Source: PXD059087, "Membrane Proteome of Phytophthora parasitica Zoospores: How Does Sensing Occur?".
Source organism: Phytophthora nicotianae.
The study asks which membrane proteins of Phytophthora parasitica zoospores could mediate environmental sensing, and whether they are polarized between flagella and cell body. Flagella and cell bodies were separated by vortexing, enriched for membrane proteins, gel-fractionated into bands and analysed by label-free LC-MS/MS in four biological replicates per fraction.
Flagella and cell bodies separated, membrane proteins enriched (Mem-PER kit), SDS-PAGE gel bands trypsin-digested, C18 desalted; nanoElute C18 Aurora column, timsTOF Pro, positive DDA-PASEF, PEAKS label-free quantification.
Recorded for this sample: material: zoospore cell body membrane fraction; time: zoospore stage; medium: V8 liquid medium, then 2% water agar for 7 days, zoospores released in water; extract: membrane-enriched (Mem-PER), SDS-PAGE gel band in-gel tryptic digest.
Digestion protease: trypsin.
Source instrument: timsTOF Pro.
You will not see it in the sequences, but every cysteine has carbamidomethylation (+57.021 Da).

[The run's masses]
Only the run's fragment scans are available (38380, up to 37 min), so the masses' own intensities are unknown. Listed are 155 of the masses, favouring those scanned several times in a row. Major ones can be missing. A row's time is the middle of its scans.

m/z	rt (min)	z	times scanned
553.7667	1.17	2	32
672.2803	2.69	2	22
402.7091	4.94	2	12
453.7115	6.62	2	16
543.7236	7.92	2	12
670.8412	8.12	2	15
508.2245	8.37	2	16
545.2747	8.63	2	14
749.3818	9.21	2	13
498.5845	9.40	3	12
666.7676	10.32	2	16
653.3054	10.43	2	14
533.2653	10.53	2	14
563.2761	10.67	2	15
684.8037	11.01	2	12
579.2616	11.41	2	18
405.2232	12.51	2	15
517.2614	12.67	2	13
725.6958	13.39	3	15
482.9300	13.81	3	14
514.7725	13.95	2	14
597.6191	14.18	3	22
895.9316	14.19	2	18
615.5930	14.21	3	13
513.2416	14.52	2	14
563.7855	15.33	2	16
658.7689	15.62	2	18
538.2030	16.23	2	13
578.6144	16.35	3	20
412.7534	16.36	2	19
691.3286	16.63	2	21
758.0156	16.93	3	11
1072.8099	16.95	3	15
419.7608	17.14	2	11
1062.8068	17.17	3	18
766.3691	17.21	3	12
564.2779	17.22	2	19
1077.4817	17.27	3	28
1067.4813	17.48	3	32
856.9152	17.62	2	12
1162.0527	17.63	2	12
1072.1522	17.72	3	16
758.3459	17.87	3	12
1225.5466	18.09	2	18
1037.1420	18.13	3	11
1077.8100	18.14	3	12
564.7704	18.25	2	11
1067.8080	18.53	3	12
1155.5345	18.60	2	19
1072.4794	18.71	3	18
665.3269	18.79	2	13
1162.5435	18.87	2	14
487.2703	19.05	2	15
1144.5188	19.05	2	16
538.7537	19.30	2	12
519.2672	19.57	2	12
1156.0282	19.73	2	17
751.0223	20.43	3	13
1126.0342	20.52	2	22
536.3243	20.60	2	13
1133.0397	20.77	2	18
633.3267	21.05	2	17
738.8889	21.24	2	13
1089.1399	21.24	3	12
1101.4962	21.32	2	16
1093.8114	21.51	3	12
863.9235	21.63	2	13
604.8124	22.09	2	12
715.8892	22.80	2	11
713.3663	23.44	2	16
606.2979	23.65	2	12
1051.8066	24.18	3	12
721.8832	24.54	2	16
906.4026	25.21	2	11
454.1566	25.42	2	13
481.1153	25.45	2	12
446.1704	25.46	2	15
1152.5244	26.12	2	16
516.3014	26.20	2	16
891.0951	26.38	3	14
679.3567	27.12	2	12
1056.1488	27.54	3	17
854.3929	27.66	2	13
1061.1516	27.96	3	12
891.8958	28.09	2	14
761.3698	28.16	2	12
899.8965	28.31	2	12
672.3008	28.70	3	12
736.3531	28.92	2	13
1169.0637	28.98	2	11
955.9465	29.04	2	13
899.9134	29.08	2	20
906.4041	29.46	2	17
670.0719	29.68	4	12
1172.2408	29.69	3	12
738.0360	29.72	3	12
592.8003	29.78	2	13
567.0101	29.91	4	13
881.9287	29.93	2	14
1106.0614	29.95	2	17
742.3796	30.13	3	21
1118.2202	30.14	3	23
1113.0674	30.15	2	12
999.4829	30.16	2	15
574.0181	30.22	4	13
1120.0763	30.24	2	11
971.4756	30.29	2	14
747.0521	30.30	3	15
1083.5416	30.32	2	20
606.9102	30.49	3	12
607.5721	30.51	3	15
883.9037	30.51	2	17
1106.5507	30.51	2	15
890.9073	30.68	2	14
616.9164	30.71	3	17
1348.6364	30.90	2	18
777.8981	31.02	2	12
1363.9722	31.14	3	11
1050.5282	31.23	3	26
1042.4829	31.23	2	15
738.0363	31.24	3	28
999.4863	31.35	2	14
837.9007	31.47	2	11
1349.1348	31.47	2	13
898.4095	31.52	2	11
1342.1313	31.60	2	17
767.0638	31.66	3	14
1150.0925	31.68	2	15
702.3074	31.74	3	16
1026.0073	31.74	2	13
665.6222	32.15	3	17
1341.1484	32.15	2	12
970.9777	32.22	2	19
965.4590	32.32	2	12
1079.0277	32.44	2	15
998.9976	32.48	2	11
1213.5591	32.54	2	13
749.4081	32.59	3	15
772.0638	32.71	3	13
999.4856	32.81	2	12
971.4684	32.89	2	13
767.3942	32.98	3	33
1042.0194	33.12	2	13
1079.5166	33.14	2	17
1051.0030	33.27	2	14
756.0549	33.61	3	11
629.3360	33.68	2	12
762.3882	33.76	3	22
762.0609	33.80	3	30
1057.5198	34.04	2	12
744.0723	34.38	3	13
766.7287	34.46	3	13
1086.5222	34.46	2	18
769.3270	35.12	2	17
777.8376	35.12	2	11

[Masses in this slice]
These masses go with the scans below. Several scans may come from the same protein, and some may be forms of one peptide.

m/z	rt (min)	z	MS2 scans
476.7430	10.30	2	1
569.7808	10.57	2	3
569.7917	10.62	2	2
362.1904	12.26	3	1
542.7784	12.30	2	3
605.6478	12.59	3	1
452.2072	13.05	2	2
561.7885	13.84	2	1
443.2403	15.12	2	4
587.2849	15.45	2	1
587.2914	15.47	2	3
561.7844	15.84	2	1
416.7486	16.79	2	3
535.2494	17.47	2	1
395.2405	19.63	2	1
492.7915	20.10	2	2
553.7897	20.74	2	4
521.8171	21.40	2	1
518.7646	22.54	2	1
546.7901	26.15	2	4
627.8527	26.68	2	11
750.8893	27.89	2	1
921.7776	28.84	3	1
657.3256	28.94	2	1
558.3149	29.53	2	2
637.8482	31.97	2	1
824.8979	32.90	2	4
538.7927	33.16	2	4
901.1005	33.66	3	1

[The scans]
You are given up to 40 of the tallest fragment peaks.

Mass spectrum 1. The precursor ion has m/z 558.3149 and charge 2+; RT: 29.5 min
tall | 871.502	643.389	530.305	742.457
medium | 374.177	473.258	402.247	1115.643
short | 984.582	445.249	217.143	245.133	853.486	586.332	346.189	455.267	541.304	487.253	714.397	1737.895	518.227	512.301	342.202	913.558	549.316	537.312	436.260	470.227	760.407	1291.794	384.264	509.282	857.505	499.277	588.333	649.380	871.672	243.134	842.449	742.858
ID: MLEVIGAGIGR - 0.99
What each peak is:
| m/z | ion |
|---|---|
| 243.134 | int LE |
| 245.133 | b2+ |
| 342.202 | int LEV |
| 374.177 | b3+ |
| 402.247 | y4+ |
| 436.260 | y9++ |
| 530.305 | y6+ |
| 549.316 | parent-H2O++ |
| 586.332 | b5+ |
| 643.389 | y7+ |
| 714.397 | b7+ |
| 742.457 | y8+ |
| 853.486 | y9-H2O+ |
| 871.502 | y9+ |
| 984.582 | y10+ |

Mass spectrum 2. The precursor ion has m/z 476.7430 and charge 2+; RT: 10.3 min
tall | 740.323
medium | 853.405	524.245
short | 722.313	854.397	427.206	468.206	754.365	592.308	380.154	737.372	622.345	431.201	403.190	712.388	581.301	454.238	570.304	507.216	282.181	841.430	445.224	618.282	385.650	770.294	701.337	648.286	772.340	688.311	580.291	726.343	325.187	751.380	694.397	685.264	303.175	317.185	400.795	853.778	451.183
ID: VISEYADR - 0.95
What each peak is:
| m/z | ion |
|---|---|
| 282.181 | b3-H2O+ |
| 427.206 | y7++ |
| 451.183 | int SEYA |
| 507.216 | y4-NH3+ |
| 524.245 | y4+ |
| 592.308 | b5+ |
| 722.313 | y6-H2O+ |
| 740.323 | y6+ |
| 853.405 | y7+ |

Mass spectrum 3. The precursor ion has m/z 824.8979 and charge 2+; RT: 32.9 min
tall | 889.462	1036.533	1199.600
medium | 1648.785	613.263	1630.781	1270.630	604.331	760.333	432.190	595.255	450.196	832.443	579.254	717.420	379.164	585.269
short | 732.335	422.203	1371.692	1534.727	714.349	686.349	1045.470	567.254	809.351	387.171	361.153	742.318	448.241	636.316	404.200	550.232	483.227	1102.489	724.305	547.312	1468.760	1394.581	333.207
ID: GGYTAYFGDLGVDSVK - 0.99
What each peak is:
| m/z | ion |
|---|---|
| 333.207 | y3+ |
| 361.153 | b4-H2O+ |
| 379.164 | b4+ |
| 422.203 | a5+ |
| 432.190 | b5-H2O+ |
| 448.241 | y4+ |
| 450.196 | b5+ |
| 483.227 | int TAYF |
| 547.312 | y5+ |
| 585.269 | a6+ |
| 595.255 | b6-H2O+ |
| 604.331 | y6+ |
| 613.263 | b6+ |
| 686.349 | y13++ |
| 717.420 | y7+ |
| 732.335 | a7+ |
| 742.318 | b7-H2O+ |
| 760.333 | b7+ |
| 832.443 | y8+ |
| 889.462 | y9+ |
| 1036.533 | y10+ |
| 1045.470 | b10+ |
| 1102.489 | b11+ |
| 1199.600 | y11+ |
| 1270.630 | y12+ |
| 1371.692 | y13+ |
| 1534.727 | y14+ |
| 1648.785 | parent+ |

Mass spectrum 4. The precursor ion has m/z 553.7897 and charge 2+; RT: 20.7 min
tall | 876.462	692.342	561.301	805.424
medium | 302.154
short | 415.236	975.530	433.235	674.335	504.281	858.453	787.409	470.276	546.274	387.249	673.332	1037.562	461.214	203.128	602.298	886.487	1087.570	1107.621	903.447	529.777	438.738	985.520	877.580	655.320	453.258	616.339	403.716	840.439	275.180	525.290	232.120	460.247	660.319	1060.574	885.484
ID: MVALMGATGAGK - 0.99
What each peak is:
| m/z | ion |
|---|---|
| 302.154 | b3+ |
| 415.236 | b4+ |
| 433.235 | y5+ |
| 438.738 | y10++ |
| 504.281 | y6+ |
| 546.274 | b5+ |
| 561.301 | y7+ |
| 674.335 | b7+ |
| 692.342 | y8+ |
| 787.409 | y9-H2O+ |
| 805.424 | y9+ |
| 858.453 | y10-H2O+ |
| 876.462 | y10+ |
| 903.447 | b10+ |
| 975.530 | y11+ |

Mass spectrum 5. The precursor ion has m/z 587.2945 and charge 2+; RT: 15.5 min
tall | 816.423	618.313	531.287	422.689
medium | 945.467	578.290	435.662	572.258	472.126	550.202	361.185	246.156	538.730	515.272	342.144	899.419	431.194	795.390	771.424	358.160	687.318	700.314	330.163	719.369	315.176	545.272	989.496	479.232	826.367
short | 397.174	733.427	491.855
ID: LDEPTSGLDAR - 0.99
What each peak is:
| m/z | ion |
|---|---|
| 246.156 | y2+ |
| 330.163 | a3+ |
| 358.160 | b3+ |
| 361.185 | y3+ |
| 531.287 | y5+ |
| 578.290 | parent-H2O++ |
| 618.313 | y6+ |
| 700.314 | b7+ |
| 719.369 | y7+ |
| 795.390 | b8-H2O+ |
| 816.423 | y8+ |
| 945.467 | y9+ |

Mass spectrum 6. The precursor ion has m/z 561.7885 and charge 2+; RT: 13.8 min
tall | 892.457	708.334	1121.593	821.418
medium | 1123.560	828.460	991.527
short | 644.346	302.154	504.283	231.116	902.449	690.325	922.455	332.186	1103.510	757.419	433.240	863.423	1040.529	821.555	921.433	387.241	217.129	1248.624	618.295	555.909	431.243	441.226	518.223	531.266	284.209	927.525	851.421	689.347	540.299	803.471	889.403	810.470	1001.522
Compared with scan 4, the neutral mass is about 16.00 Da heavier. Shared peaks include that scan's b3+, y5+ and y6+. Shifted by that mass: scan 4's b7+ to 690.325, y8+ to 708.334, y9+ to 821.418, y10+ to 892.457, y11+ to 991.527.
ID: MVALM[Oxidation]GATGAGK - 0.99
What each peak is:
| m/z | ion |
|---|---|
| 231.116 | b2+ |
| 302.154 | b3+ |
| 433.240 | y5+ |
| 504.283 | y6+ |
| 690.325 | b7+ |
| 708.334 | y8+ |
| 757.419 | y9-CH4SO+ |
| 821.418 | y9+ |
| 828.460 | y10-CH4SO+ |
| 892.457 | y10+ |
| 927.525 | y11-CH4SO+ |
| 991.527 | y11+ |

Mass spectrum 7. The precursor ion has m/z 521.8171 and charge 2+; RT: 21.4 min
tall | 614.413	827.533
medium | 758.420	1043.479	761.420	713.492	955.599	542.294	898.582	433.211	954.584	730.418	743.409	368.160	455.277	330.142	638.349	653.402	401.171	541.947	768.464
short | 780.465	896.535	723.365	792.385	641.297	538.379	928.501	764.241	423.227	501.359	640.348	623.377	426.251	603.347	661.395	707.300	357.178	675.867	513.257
ID: SGANVLLIQK - 0.99
What each peak is:
| m/z | ion |
|---|---|
| 330.142 | b4+ |
| 542.294 | b6+ |
| 614.413 | y5+ |
| 638.349 | b7-NH3+ |
| 713.492 | y6+ |
| 768.464 | b8+ |
| 827.533 | y7+ |
| 896.535 | b9+ |
| 898.582 | y8+ |
| 955.599 | y9+ |

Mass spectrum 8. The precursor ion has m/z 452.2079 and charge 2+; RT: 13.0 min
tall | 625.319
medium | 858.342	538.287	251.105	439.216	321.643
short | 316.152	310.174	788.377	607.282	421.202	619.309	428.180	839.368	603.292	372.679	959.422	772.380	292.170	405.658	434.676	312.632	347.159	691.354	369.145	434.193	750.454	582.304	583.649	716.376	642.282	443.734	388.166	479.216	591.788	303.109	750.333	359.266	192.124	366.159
ID: DYSVEYK - 0.95
What each peak is:
| m/z | ion |
|---|---|
| 310.174 | y2+ |
| 421.202 | y3-H2O+ |
| 439.216 | y3+ |
| 538.287 | y4+ |
| 625.319 | y5+ |
| 788.377 | y6+ |

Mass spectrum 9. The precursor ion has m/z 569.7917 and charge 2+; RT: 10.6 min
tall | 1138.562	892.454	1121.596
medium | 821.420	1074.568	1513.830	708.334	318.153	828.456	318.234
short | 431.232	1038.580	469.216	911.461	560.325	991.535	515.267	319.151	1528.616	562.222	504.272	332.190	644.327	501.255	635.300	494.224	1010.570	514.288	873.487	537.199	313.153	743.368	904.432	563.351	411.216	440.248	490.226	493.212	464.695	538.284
Compared with scan 6, this peptide measures about 16.01 Da heavier. Recurring here: that scan's y6+, y8+, y9+, y10+ and y11+. Moved by the same mass: that scan's b3+ to 318.153.
ID: M[Oxidation]VALM[Oxidation]GATGAGK - 0.90
What each peak is:
| m/z | ion |
|---|---|
| 318.153 | b3+ |
| 332.190 | y4+ |
| 411.216 | y9++ |
| 431.232 | b4+ |
| 504.272 | y6+ |
| 635.300 | b6+ |
| 708.334 | y8+ |
| 821.420 | y9+ |
| 828.456 | y10-CH4SO+ |
| 892.454 | y10+ |
| 991.535 | y11+ |
| 1138.562 | parent+ |

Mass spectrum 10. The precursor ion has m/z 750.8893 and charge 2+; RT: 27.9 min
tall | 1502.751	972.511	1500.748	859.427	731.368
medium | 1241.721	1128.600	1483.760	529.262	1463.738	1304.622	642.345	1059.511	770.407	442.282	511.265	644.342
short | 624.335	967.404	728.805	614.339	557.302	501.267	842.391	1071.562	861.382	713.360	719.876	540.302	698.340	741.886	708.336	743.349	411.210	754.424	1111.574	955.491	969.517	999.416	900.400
ID: DGSLGVLQSSDPVAR - 0.99
What each peak is:
| m/z | ion |
|---|---|
| 442.282 | y4+ |
| 501.267 | a6+ |
| 529.262 | b6+ |
| 557.302 | y5+ |
| 624.335 | b7-H2O+ |
| 642.345 | b7+ |
| 644.342 | y6+ |
| 713.360 | y7-H2O+ |
| 731.368 | y7+ |
| 741.886 | parent-H2O++ |
| 770.407 | b8+ |
| 842.391 | y8-NH3+ |
| 859.427 | y8+ |
| 955.491 | y9-NH3+ |
| 972.511 | y9+ |
| 1059.511 | b11+ |
| 1111.574 | y11-NH3+ |
| 1128.600 | y11+ |

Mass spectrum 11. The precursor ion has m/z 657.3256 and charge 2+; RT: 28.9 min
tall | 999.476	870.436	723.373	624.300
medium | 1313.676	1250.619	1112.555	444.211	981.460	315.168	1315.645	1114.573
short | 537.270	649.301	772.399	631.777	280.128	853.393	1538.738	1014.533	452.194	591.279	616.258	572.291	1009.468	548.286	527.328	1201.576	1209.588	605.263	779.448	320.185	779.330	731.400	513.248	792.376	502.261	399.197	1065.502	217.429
ID: NSLEFVSENFK - 0.99
What each peak is:
| m/z | ion |
|---|---|
| 315.168 | b3+ |
| 444.211 | b4+ |
| 537.270 | y4+ |
| 591.279 | b5+ |
| 624.300 | y5+ |
| 723.373 | y6+ |
| 870.436 | y7+ |
| 981.460 | y8-H2O+ |
| 999.476 | y8+ |
| 1112.555 | y9+ |

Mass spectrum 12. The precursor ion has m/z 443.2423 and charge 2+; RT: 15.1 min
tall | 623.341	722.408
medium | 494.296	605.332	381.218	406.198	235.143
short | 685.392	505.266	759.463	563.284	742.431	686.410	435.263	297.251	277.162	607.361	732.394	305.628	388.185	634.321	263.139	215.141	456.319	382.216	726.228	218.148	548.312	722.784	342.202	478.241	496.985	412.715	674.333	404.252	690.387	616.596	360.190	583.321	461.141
ID: YVELYAK - 0.99
What each peak is:
| m/z | ion |
|---|---|
| 218.148 | y2+ |
| 235.143 | a2+ |
| 263.139 | b2+ |
| 342.202 | int VEL |
| 381.218 | y3+ |
| 388.185 | int ELY-H2O |
| 406.198 | int ELY |
| 494.296 | y4+ |
| 505.266 | b4+ |
| 605.332 | y5-H2O+ |
| 623.341 | y5+ |
| 722.408 | y6+ |

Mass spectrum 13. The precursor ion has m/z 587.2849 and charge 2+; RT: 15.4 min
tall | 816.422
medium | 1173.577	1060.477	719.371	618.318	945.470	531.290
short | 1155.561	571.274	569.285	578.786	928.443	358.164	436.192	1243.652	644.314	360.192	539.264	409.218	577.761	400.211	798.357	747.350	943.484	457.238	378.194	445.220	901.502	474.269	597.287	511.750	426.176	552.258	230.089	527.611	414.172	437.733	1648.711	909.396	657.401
The same precursor as scan 5 and at about the same time. The peaks in common include that scan's b3+, y5+, y6+, y7+, y8+ and y9+.
ID: LDEPTSGLDAR - 0.90
What each peak is:
| m/z | ion |
|---|---|
| 358.164 | b3+ |
| 360.192 | y7++ |
| 457.238 | y4-NH3+ |
| 474.269 | y4+ |
| 531.290 | y5+ |
| 571.274 | int PTSGLD |
| 578.786 | parent-NH3++ |
| 618.318 | y6+ |
| 719.371 | y7+ |
| 816.422 | y8+ |
| 928.443 | b9+ |
| 945.470 | y9+ |
| 1060.477 | y10+ |
| 1173.577 | parent+ |

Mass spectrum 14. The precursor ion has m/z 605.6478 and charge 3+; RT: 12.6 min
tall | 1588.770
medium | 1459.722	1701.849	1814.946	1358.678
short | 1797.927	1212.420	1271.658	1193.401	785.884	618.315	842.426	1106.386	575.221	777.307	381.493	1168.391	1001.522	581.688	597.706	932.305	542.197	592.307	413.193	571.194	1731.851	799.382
ID: LLETSNRPNATESNLR - 0.80
What each peak is:
| m/z | ion |
|---|---|
| 618.315 | y5+ |
| 785.884 | y14-H2O++ |
| 842.426 | y15-H2O++ |
| 1271.658 | y11+ |
| 1358.678 | y12+ |
| 1459.722 | y13+ |
| 1588.770 | y14+ |
| 1701.849 | y15+ |
| 1814.946 | parent+ |

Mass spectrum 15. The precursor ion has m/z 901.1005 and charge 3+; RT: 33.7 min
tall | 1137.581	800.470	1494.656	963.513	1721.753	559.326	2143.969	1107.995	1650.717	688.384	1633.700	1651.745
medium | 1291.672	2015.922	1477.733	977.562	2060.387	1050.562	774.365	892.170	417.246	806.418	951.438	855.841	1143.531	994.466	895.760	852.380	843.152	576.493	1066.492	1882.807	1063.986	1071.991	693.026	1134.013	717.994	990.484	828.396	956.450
ID: LAEYDAHYNVSETASSYLQAAIER - 0.90
What each peak is:
| m/z | ion |
|---|---|
| 417.246 | y3+ |
| 559.326 | y5+ |
| 800.470 | y7+ |
| 963.513 | y8+ |
| 1050.562 | y9+ |
| 1071.991 | b19++ |
| 1134.013 | b21-H2O++ |
| 1137.581 | y10+ |
| 1291.672 | y12-H2O+ |
| 1633.700 | b15-H2O+ |
| 1651.745 | b15+ |
| 1721.753 | b16-NH3+ |

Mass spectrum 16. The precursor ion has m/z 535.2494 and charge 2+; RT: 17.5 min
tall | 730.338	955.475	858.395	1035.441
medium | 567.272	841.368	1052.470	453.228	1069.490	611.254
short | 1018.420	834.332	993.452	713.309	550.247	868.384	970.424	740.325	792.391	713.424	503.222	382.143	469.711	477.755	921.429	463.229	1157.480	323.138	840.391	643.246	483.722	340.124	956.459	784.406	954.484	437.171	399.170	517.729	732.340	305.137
ID: NPQYNFMR - 0.98
What each peak is:
| m/z | ion |
|---|---|
| 323.138 | b3-NH3+ |
| 453.228 | y3+ |
| 469.711 | y7-NH3++ |
| 503.222 | b4+ |
| 550.247 | y4-NH3+ |
| 567.272 | y4+ |
| 713.309 | y5-NH3+ |
| 730.338 | y5+ |
| 841.368 | y6-NH3+ |
| 858.395 | y6+ |
| 1069.490 | parent+ |

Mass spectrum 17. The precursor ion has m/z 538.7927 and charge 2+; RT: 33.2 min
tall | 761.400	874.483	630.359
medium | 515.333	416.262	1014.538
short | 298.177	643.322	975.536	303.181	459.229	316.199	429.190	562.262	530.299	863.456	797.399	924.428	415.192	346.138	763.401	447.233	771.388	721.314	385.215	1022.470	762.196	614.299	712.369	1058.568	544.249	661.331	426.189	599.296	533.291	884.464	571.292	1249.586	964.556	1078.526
ID: TTLMDVIAGR - 0.99
What each peak is:
| m/z | ion |
|---|---|
| 298.177 | b3-H2O+ |
| 303.181 | y3+ |
| 416.262 | y4+ |
| 447.233 | b4+ |
| 459.229 | int LMDV |
| 515.333 | y5+ |
| 544.249 | b5-H2O+ |
| 562.262 | b5+ |
| 630.359 | y6+ |
| 643.322 | b6-H2O+ |
| 661.331 | b6+ |
| 761.400 | y7+ |
| 874.483 | y8+ |
| 884.464 | b9-H2O+ |
| 975.536 | y9+ |

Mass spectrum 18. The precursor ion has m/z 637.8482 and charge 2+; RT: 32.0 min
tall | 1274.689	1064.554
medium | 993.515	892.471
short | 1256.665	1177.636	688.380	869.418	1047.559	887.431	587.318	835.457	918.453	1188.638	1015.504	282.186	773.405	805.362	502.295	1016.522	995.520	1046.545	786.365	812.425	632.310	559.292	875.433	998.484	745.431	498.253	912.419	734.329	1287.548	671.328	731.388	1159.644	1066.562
ID: PIATGFWNQLK - 0.99
What each peak is:
| m/z | ion |
|---|---|
| 282.186 | b3+ |
| 502.295 | y4+ |
| 587.318 | b6+ |
| 688.380 | y5+ |
| 773.405 | b7+ |
| 835.457 | y6+ |
| 869.418 | b8-H2O+ |
| 875.433 | y7-NH3+ |
| 887.431 | b8+ |
| 892.471 | y7+ |
| 993.515 | y8+ |
| 998.484 | b9-NH3+ |
| 1015.504 | b9+ |
| 1046.545 | y9-H2O+ |
| 1064.554 | y9+ |
| 1159.644 | y10-H2O+ |
| 1177.636 | y10+ |
| 1274.689 | parent+ |

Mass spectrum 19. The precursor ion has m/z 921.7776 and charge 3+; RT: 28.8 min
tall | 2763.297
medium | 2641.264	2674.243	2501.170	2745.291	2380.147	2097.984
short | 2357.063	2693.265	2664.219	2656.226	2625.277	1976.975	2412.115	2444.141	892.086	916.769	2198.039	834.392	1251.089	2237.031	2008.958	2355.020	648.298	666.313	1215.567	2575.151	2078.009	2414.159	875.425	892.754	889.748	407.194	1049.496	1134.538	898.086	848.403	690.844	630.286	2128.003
ID: none found

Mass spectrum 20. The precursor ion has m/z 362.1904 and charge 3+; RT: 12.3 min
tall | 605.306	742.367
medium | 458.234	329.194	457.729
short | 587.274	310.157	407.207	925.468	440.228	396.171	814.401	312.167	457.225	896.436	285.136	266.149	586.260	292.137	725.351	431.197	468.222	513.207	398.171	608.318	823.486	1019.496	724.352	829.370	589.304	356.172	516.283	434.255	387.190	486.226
ID: GITAHFEPGR - 0.99
What each peak is:
| m/z | ion |
|---|---|
| 285.136 | int HF |
| 312.167 | y3-NH3+ |
| 329.194 | y3+ |
| 356.172 | int AHF |
| 407.207 | y7++ |
| 431.197 | int FEPG |
| 440.228 | y4-H2O+ |
| 457.729 | y8++ |
| 458.234 | y4+ |
| 605.306 | y5+ |
| 724.352 | y6-H2O+ |
| 742.367 | y6+ |
| 896.436 | y8-H2O+ |

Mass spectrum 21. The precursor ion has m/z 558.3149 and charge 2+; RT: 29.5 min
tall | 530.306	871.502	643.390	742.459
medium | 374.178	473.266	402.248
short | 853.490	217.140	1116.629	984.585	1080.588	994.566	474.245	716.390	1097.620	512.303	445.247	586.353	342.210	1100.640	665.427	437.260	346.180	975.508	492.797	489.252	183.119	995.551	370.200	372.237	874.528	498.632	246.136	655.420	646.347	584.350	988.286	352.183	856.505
The same precursor as scan 1 and at about the same time. Shared peaks include that scan's b3+, y4+, y6+, y7+, y8+, y9+ and y10+.
ID: MLEVIGAGIGR - 0.99
What each peak is:
| m/z | ion |
|---|---|
| 217.140 | a2+ |
| 346.180 | a3+ |
| 374.178 | b3+ |
| 402.248 | y4+ |
| 492.797 | y10++ |
| 530.306 | y6+ |
| 643.390 | y7+ |
| 742.459 | y8+ |
| 853.490 | y9-H2O+ |
| 871.502 | y9+ |
| 984.585 | y10+ |

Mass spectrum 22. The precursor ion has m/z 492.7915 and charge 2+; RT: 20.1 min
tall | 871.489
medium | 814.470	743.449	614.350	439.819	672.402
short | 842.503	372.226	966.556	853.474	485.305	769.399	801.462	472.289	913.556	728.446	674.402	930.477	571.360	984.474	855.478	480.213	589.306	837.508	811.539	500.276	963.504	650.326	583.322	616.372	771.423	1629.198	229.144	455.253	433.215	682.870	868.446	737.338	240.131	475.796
ID: IGSIELPQK - 0.90
What each peak is:
| m/z | ion |
|---|---|
| 240.131 | b3-H2O+ |
| 372.226 | y3+ |
| 485.305 | y4+ |
| 500.276 | b5+ |
| 614.350 | y5+ |
| 814.470 | y7+ |
| 853.474 | y8-H2O+ |
| 871.489 | y8+ |

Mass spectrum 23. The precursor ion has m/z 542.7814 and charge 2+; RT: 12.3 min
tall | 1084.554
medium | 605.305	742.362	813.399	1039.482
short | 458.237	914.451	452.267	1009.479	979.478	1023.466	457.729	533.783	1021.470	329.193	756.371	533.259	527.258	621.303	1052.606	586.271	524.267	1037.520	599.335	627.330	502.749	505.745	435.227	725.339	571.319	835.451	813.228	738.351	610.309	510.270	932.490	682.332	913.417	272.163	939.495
The same neutral mass as scan 20, in a different charge state and at about the same time. Recurring here: that scan's y3+, y4+, y5+, y6+ and y8++.
ID: GITAHFEPGR - 0.99
What each peak is:
| m/z | ion |
|---|---|
| 272.163 | b3+ |
| 329.193 | y3+ |
| 457.729 | y8++ |
| 458.237 | y4+ |
| 533.783 | parent-H2O++ |
| 599.335 | a6+ |
| 605.305 | y5+ |
| 627.330 | b6+ |
| 725.339 | y6-NH3+ |
| 738.351 | b7-H2O+ |
| 742.362 | y6+ |
| 756.371 | b7+ |
| 813.399 | y7+ |
| 914.451 | y8+ |
| 1084.554 | parent+ |

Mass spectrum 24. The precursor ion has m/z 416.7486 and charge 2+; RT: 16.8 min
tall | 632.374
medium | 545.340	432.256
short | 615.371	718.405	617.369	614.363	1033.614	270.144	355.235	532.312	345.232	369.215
ID: SISISVAR - 0.90
What each peak is:
| m/z | ion |
|---|---|
| 270.144 | b3-H2O+ |
| 432.256 | y4+ |
| 545.340 | y5+ |
| 614.363 | y6-H2O+ |
| 632.374 | y6+ |

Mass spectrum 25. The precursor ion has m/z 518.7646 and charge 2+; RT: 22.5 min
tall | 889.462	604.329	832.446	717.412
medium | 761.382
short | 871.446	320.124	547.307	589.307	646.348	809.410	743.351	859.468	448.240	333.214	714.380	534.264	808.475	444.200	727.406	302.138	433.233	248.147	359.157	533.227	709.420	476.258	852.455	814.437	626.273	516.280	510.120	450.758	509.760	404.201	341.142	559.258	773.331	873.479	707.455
Relative to scan 3, the neutral mass is about 612.27 Da lighter. Shared peaks include scan 3's y3+, y4+, y5+, y6+, y7+, y8+ and y9+.
ID: FGDLGVDSVK - 0.90
What each peak is:
| m/z | ion |
|---|---|
| 320.124 | b3+ |
| 333.214 | y3+ |
| 359.157 | int GVDS |
| 448.240 | y4+ |
| 509.760 | parent-H2O++ |
| 547.307 | y5+ |
| 589.307 | b6+ |
| 604.329 | y6+ |
| 717.412 | y7+ |
| 814.437 | y8-H2O+ |
| 832.446 | y8+ |
| 871.446 | y9-H2O+ |
| 889.462 | y9+ |

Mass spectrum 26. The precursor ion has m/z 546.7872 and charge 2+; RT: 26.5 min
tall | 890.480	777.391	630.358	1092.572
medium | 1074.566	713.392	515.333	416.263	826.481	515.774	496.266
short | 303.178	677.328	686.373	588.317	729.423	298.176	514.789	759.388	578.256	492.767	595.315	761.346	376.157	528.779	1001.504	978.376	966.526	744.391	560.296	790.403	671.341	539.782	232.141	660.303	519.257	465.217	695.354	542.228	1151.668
Relative to scan 17, this peptide measures about 15.99 Da heavier. Shared peaks include that scan's y3+, y4+, y5+ and y6+. Shifted by that mass: that scan's b5+ to 578.256, y7+ to 777.391, y8+ to 890.480.
ID: TTLM[Oxidation]DVIAGR - 0.99
What each peak is:
| m/z | ion |
|---|---|
| 232.141 | y2+ |
| 298.176 | b3-H2O+ |
| 303.178 | y3+ |
| 376.157 | int LM[Oxidation]D |
| 416.263 | y4+ |
| 496.266 | y9++ |
| 514.789 | parent-CH4SO++ |
| 515.333 | y5+ |
| 578.256 | b5+ |
| 630.358 | y6+ |
| 713.392 | y7-CH4SO+ |
| 759.388 | y7-H2O+ |
| 777.391 | y7+ |
| 790.403 | b7+ |
| 826.481 | y8-CH4SO+ |
| 890.480 | y8+ |
| 1092.572 | parent+ |

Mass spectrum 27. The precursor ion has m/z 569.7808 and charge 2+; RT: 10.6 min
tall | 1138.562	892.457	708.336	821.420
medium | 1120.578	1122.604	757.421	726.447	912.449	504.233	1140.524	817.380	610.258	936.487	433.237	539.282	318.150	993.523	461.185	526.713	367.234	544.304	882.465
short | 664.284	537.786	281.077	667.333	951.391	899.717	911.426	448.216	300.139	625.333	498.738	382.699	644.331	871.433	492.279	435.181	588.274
Same precursor as scan 9 and at about the same time. Recurring here: that scan's b3+, y8+, y9+ and y10+.
ID: M[Oxidation]VALM[Oxidation]GATGAGK - 0.90
What each peak is:
| m/z | ion |
|---|---|
| 300.139 | b3-H2O+ |
| 318.150 | b3+ |
| 367.234 | b4-CH4SO+ |
| 433.237 | y5+ |
| 537.786 | parent-CH4SO++ |
| 708.336 | y8+ |
| 757.421 | y9-CH4SO+ |
| 821.420 | y9+ |
| 871.433 | b10-CH4SO+ |
| 892.457 | y10+ |
| 1138.562 | parent+ |

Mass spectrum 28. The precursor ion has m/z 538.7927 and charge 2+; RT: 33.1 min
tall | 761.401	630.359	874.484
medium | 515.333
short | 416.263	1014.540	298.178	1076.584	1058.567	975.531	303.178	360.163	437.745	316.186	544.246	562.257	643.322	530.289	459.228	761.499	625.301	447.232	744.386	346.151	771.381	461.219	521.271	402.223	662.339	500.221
Same precursor as scan 17 and at about the same time. Recurring here: that scan's b5+, y3+, y4+, y5+, y6+, y7+, y8+ and y9+.
ID: TTLMDVIAGR - 0.99
What each peak is:
| m/z | ion |
|---|---|
| 298.178 | b3-H2O+ |
| 303.178 | y3+ |
| 316.186 | b3+ |
| 360.163 | int LMD |
| 416.263 | y4+ |
| 437.745 | y8++ |
| 447.232 | b4+ |
| 459.228 | int LMDV |
| 515.333 | y5+ |
| 544.246 | b5-H2O+ |
| 562.257 | b5+ |
| 630.359 | y6+ |
| 643.322 | b6-H2O+ |
| 761.401 | y7+ |
| 874.484 | y8+ |
| 975.531 | y9+ |
| 1076.584 | parent+ |

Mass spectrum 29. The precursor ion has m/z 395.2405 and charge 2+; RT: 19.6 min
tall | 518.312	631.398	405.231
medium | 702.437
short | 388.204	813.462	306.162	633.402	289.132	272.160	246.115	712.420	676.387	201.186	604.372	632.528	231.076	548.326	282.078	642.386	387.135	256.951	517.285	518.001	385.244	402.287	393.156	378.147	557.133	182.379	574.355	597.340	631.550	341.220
ID: SALIVMR - 0.90
What each peak is:
| m/z | ion |
|---|---|
| 272.160 | b3+ |
| 289.132 | y2-NH3+ |
| 306.162 | y2+ |
| 385.244 | b4+ |
| 388.204 | y3-NH3+ |
| 405.231 | y3+ |
| 518.312 | y4+ |
| 597.340 | b6-H2O+ |
| 631.398 | y5+ |
| 702.437 | y6+ |

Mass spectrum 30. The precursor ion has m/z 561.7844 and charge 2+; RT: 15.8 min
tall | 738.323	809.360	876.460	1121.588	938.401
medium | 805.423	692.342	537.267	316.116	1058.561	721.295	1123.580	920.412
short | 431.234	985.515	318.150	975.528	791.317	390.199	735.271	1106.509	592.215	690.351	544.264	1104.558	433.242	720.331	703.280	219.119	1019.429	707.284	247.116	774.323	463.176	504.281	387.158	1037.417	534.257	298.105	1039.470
Compared with scan 27, this peptide measures about 15.99 Da lighter. The peaks in common include that scan's b3+ and y5+. Moved by the same mass: that scan's y8+ to 692.342, y9+ to 805.423, y10+ to 876.460.
ID: M[Oxidation]VALMGATGAGK - 0.99
What each peak is:
| m/z | ion |
|---|---|
| 219.119 | a2+ |
| 247.116 | b2+ |
| 318.150 | b3+ |
| 431.234 | b4+ |
| 433.242 | y5+ |
| 504.281 | y6+ |
| 544.264 | b5-H2O+ |
| 692.342 | y8+ |
| 805.423 | y9+ |
| 876.460 | y10+ |
| 975.528 | y11+ |

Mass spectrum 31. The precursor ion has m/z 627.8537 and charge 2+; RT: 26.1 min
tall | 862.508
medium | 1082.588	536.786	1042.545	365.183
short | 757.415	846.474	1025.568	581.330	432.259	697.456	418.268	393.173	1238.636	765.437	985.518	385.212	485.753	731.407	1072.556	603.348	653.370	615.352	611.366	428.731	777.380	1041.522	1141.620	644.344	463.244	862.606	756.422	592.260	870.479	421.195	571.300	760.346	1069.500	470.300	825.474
ID: IVGDIIVN[Deamidated]GEPK - 0.70
What each peak is:
| m/z | ion |
|---|---|
| 385.212 | b4+ |
| 571.300 | y11++ |
| 611.366 | b6+ |
| 757.415 | y7+ |
| 825.474 | b8+ |
| 870.479 | y8+ |
| 985.518 | y9+ |
| 1042.545 | y10+ |
| 1141.620 | y11+ |

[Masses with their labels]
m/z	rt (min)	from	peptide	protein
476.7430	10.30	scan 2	VISEYADR	T-complex protein 1 subunit delta (W2HWA4)
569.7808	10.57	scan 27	M[Oxidation]VALM[Oxidation]GATGAGK	ABC transporter domain-containing protein (W2LDZ2)
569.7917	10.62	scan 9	M[Oxidation]VALM[Oxidation]GATGAGK	ABC transporter domain-containing protein (W2LDZ2)
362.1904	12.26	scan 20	GITAHFEPGR	ABC transporter domain-containing protein (W2LDZ2)
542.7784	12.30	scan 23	GITAHFEPGR	ABC transporter domain-containing protein (W2LDZ2)
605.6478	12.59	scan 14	LLETSNRPNATESNLR (uncertain)	Importin subunit beta-1 (A0A0W8CVL5), if the peptide is right
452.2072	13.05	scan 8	DYSVEYK	ABC transporter domain-containing protein (W2LDZ2)
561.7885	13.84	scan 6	MVALM[Oxidation]GATGAGK	ABC transporter domain-containing protein (W2LDZ2)
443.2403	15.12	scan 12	YVELYAK	Cytochrome c peroxidase, mitochondrial (W2JJN3)
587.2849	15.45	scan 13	LDEPTSGLDAR	ABC transporter domain-containing protein (W2LDZ2)
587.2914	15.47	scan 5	LDEPTSGLDAR	ABC transporter domain-containing protein (W2LDZ2)
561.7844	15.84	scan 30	M[Oxidation]VALMGATGAGK	ABC transporter domain-containing protein (W2LDZ2)
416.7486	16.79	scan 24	SISISVAR	-
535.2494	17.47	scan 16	NPQYNFMR	ABC transporter domain-containing protein (W2LDZ2)
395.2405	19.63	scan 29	SALIVMR	ABC transporter domain-containing protein (W2LDZ2)
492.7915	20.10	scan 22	IGSIELPQK	Importin subunit beta-1 (A0A0W8CVL5)
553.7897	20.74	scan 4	MVALMGATGAGK	ABC transporter domain-containing protein (W2LDZ2)
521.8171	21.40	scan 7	SGANVLLIQK	T-complex protein 1 subunit delta (W2HWA4)
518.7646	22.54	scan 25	FGDLGVDSVK	ABC transporter domain-containing protein (W2LDZ2)
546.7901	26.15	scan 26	TTLM[Oxidation]DVIAGR	ABC transporter domain-containing protein (W2LDZ2)
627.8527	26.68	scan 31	IVGDIIVN[Deamidated]GEPK (uncertain)	ABC transporter domain-containing protein (W2LDZ2), if the peptide is right
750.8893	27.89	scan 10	DGSLGVLQSSDPVAR	Importin subunit beta-1 (A0A0W8CVL5)
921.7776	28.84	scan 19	unknown	-
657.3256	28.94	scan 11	NSLEFVSENFK	Importin subunit beta-1 (A0A0W8CVL5)
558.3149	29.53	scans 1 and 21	MLEVIGAGIGR	ABC transporter domain-containing protein (W2LDZ2)
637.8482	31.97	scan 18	PIATGFWNQLK	ABC transporter domain-containing protein (W2LDZ2)
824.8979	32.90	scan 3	GGYTAYFGDLGVDSVK	ABC transporter domain-containing protein (W2LDZ2)
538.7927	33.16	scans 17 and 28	TTLMDVIAGR	ABC transporter domain-containing protein (W2LDZ2)
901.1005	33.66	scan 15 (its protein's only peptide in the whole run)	LAEYDAHYNVSETASSYLQAAIER	Uncharacterized protein (W2G746) (rests on one peptide)

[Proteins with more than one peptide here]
- Scans 1, 3, 4, 5, 6, 8, 9, 13, 16, 17, 18, 20, 21, 23, 25, 26, 27, 28, 29 and 30: 11 peptides of ABC transporter domain-containing protein (L917_07224, W2LDZ2). These scans cover residues 782-813, 922-939, 975-990, 1014-1024, 1028-1034, 1066-1076 and 1089-1096 of its 1131 residues. Scan 31 may belong here too.
- Scans 2 and 7: 2 peptides of T-complex protein 1 subunit delta (AM587_10005377, W2HWA4). These scans cover residues 166-173 and 288-297 of its 533 residues.
- Scans 10, 11 and 22: 3 peptides of Importin subunit beta-1 (AM587_10016587, A0A0W8CVL5). These scans cover residues 93-107, 117-125 and 199-209 of its 858 residues. Scan 14 may belong here too.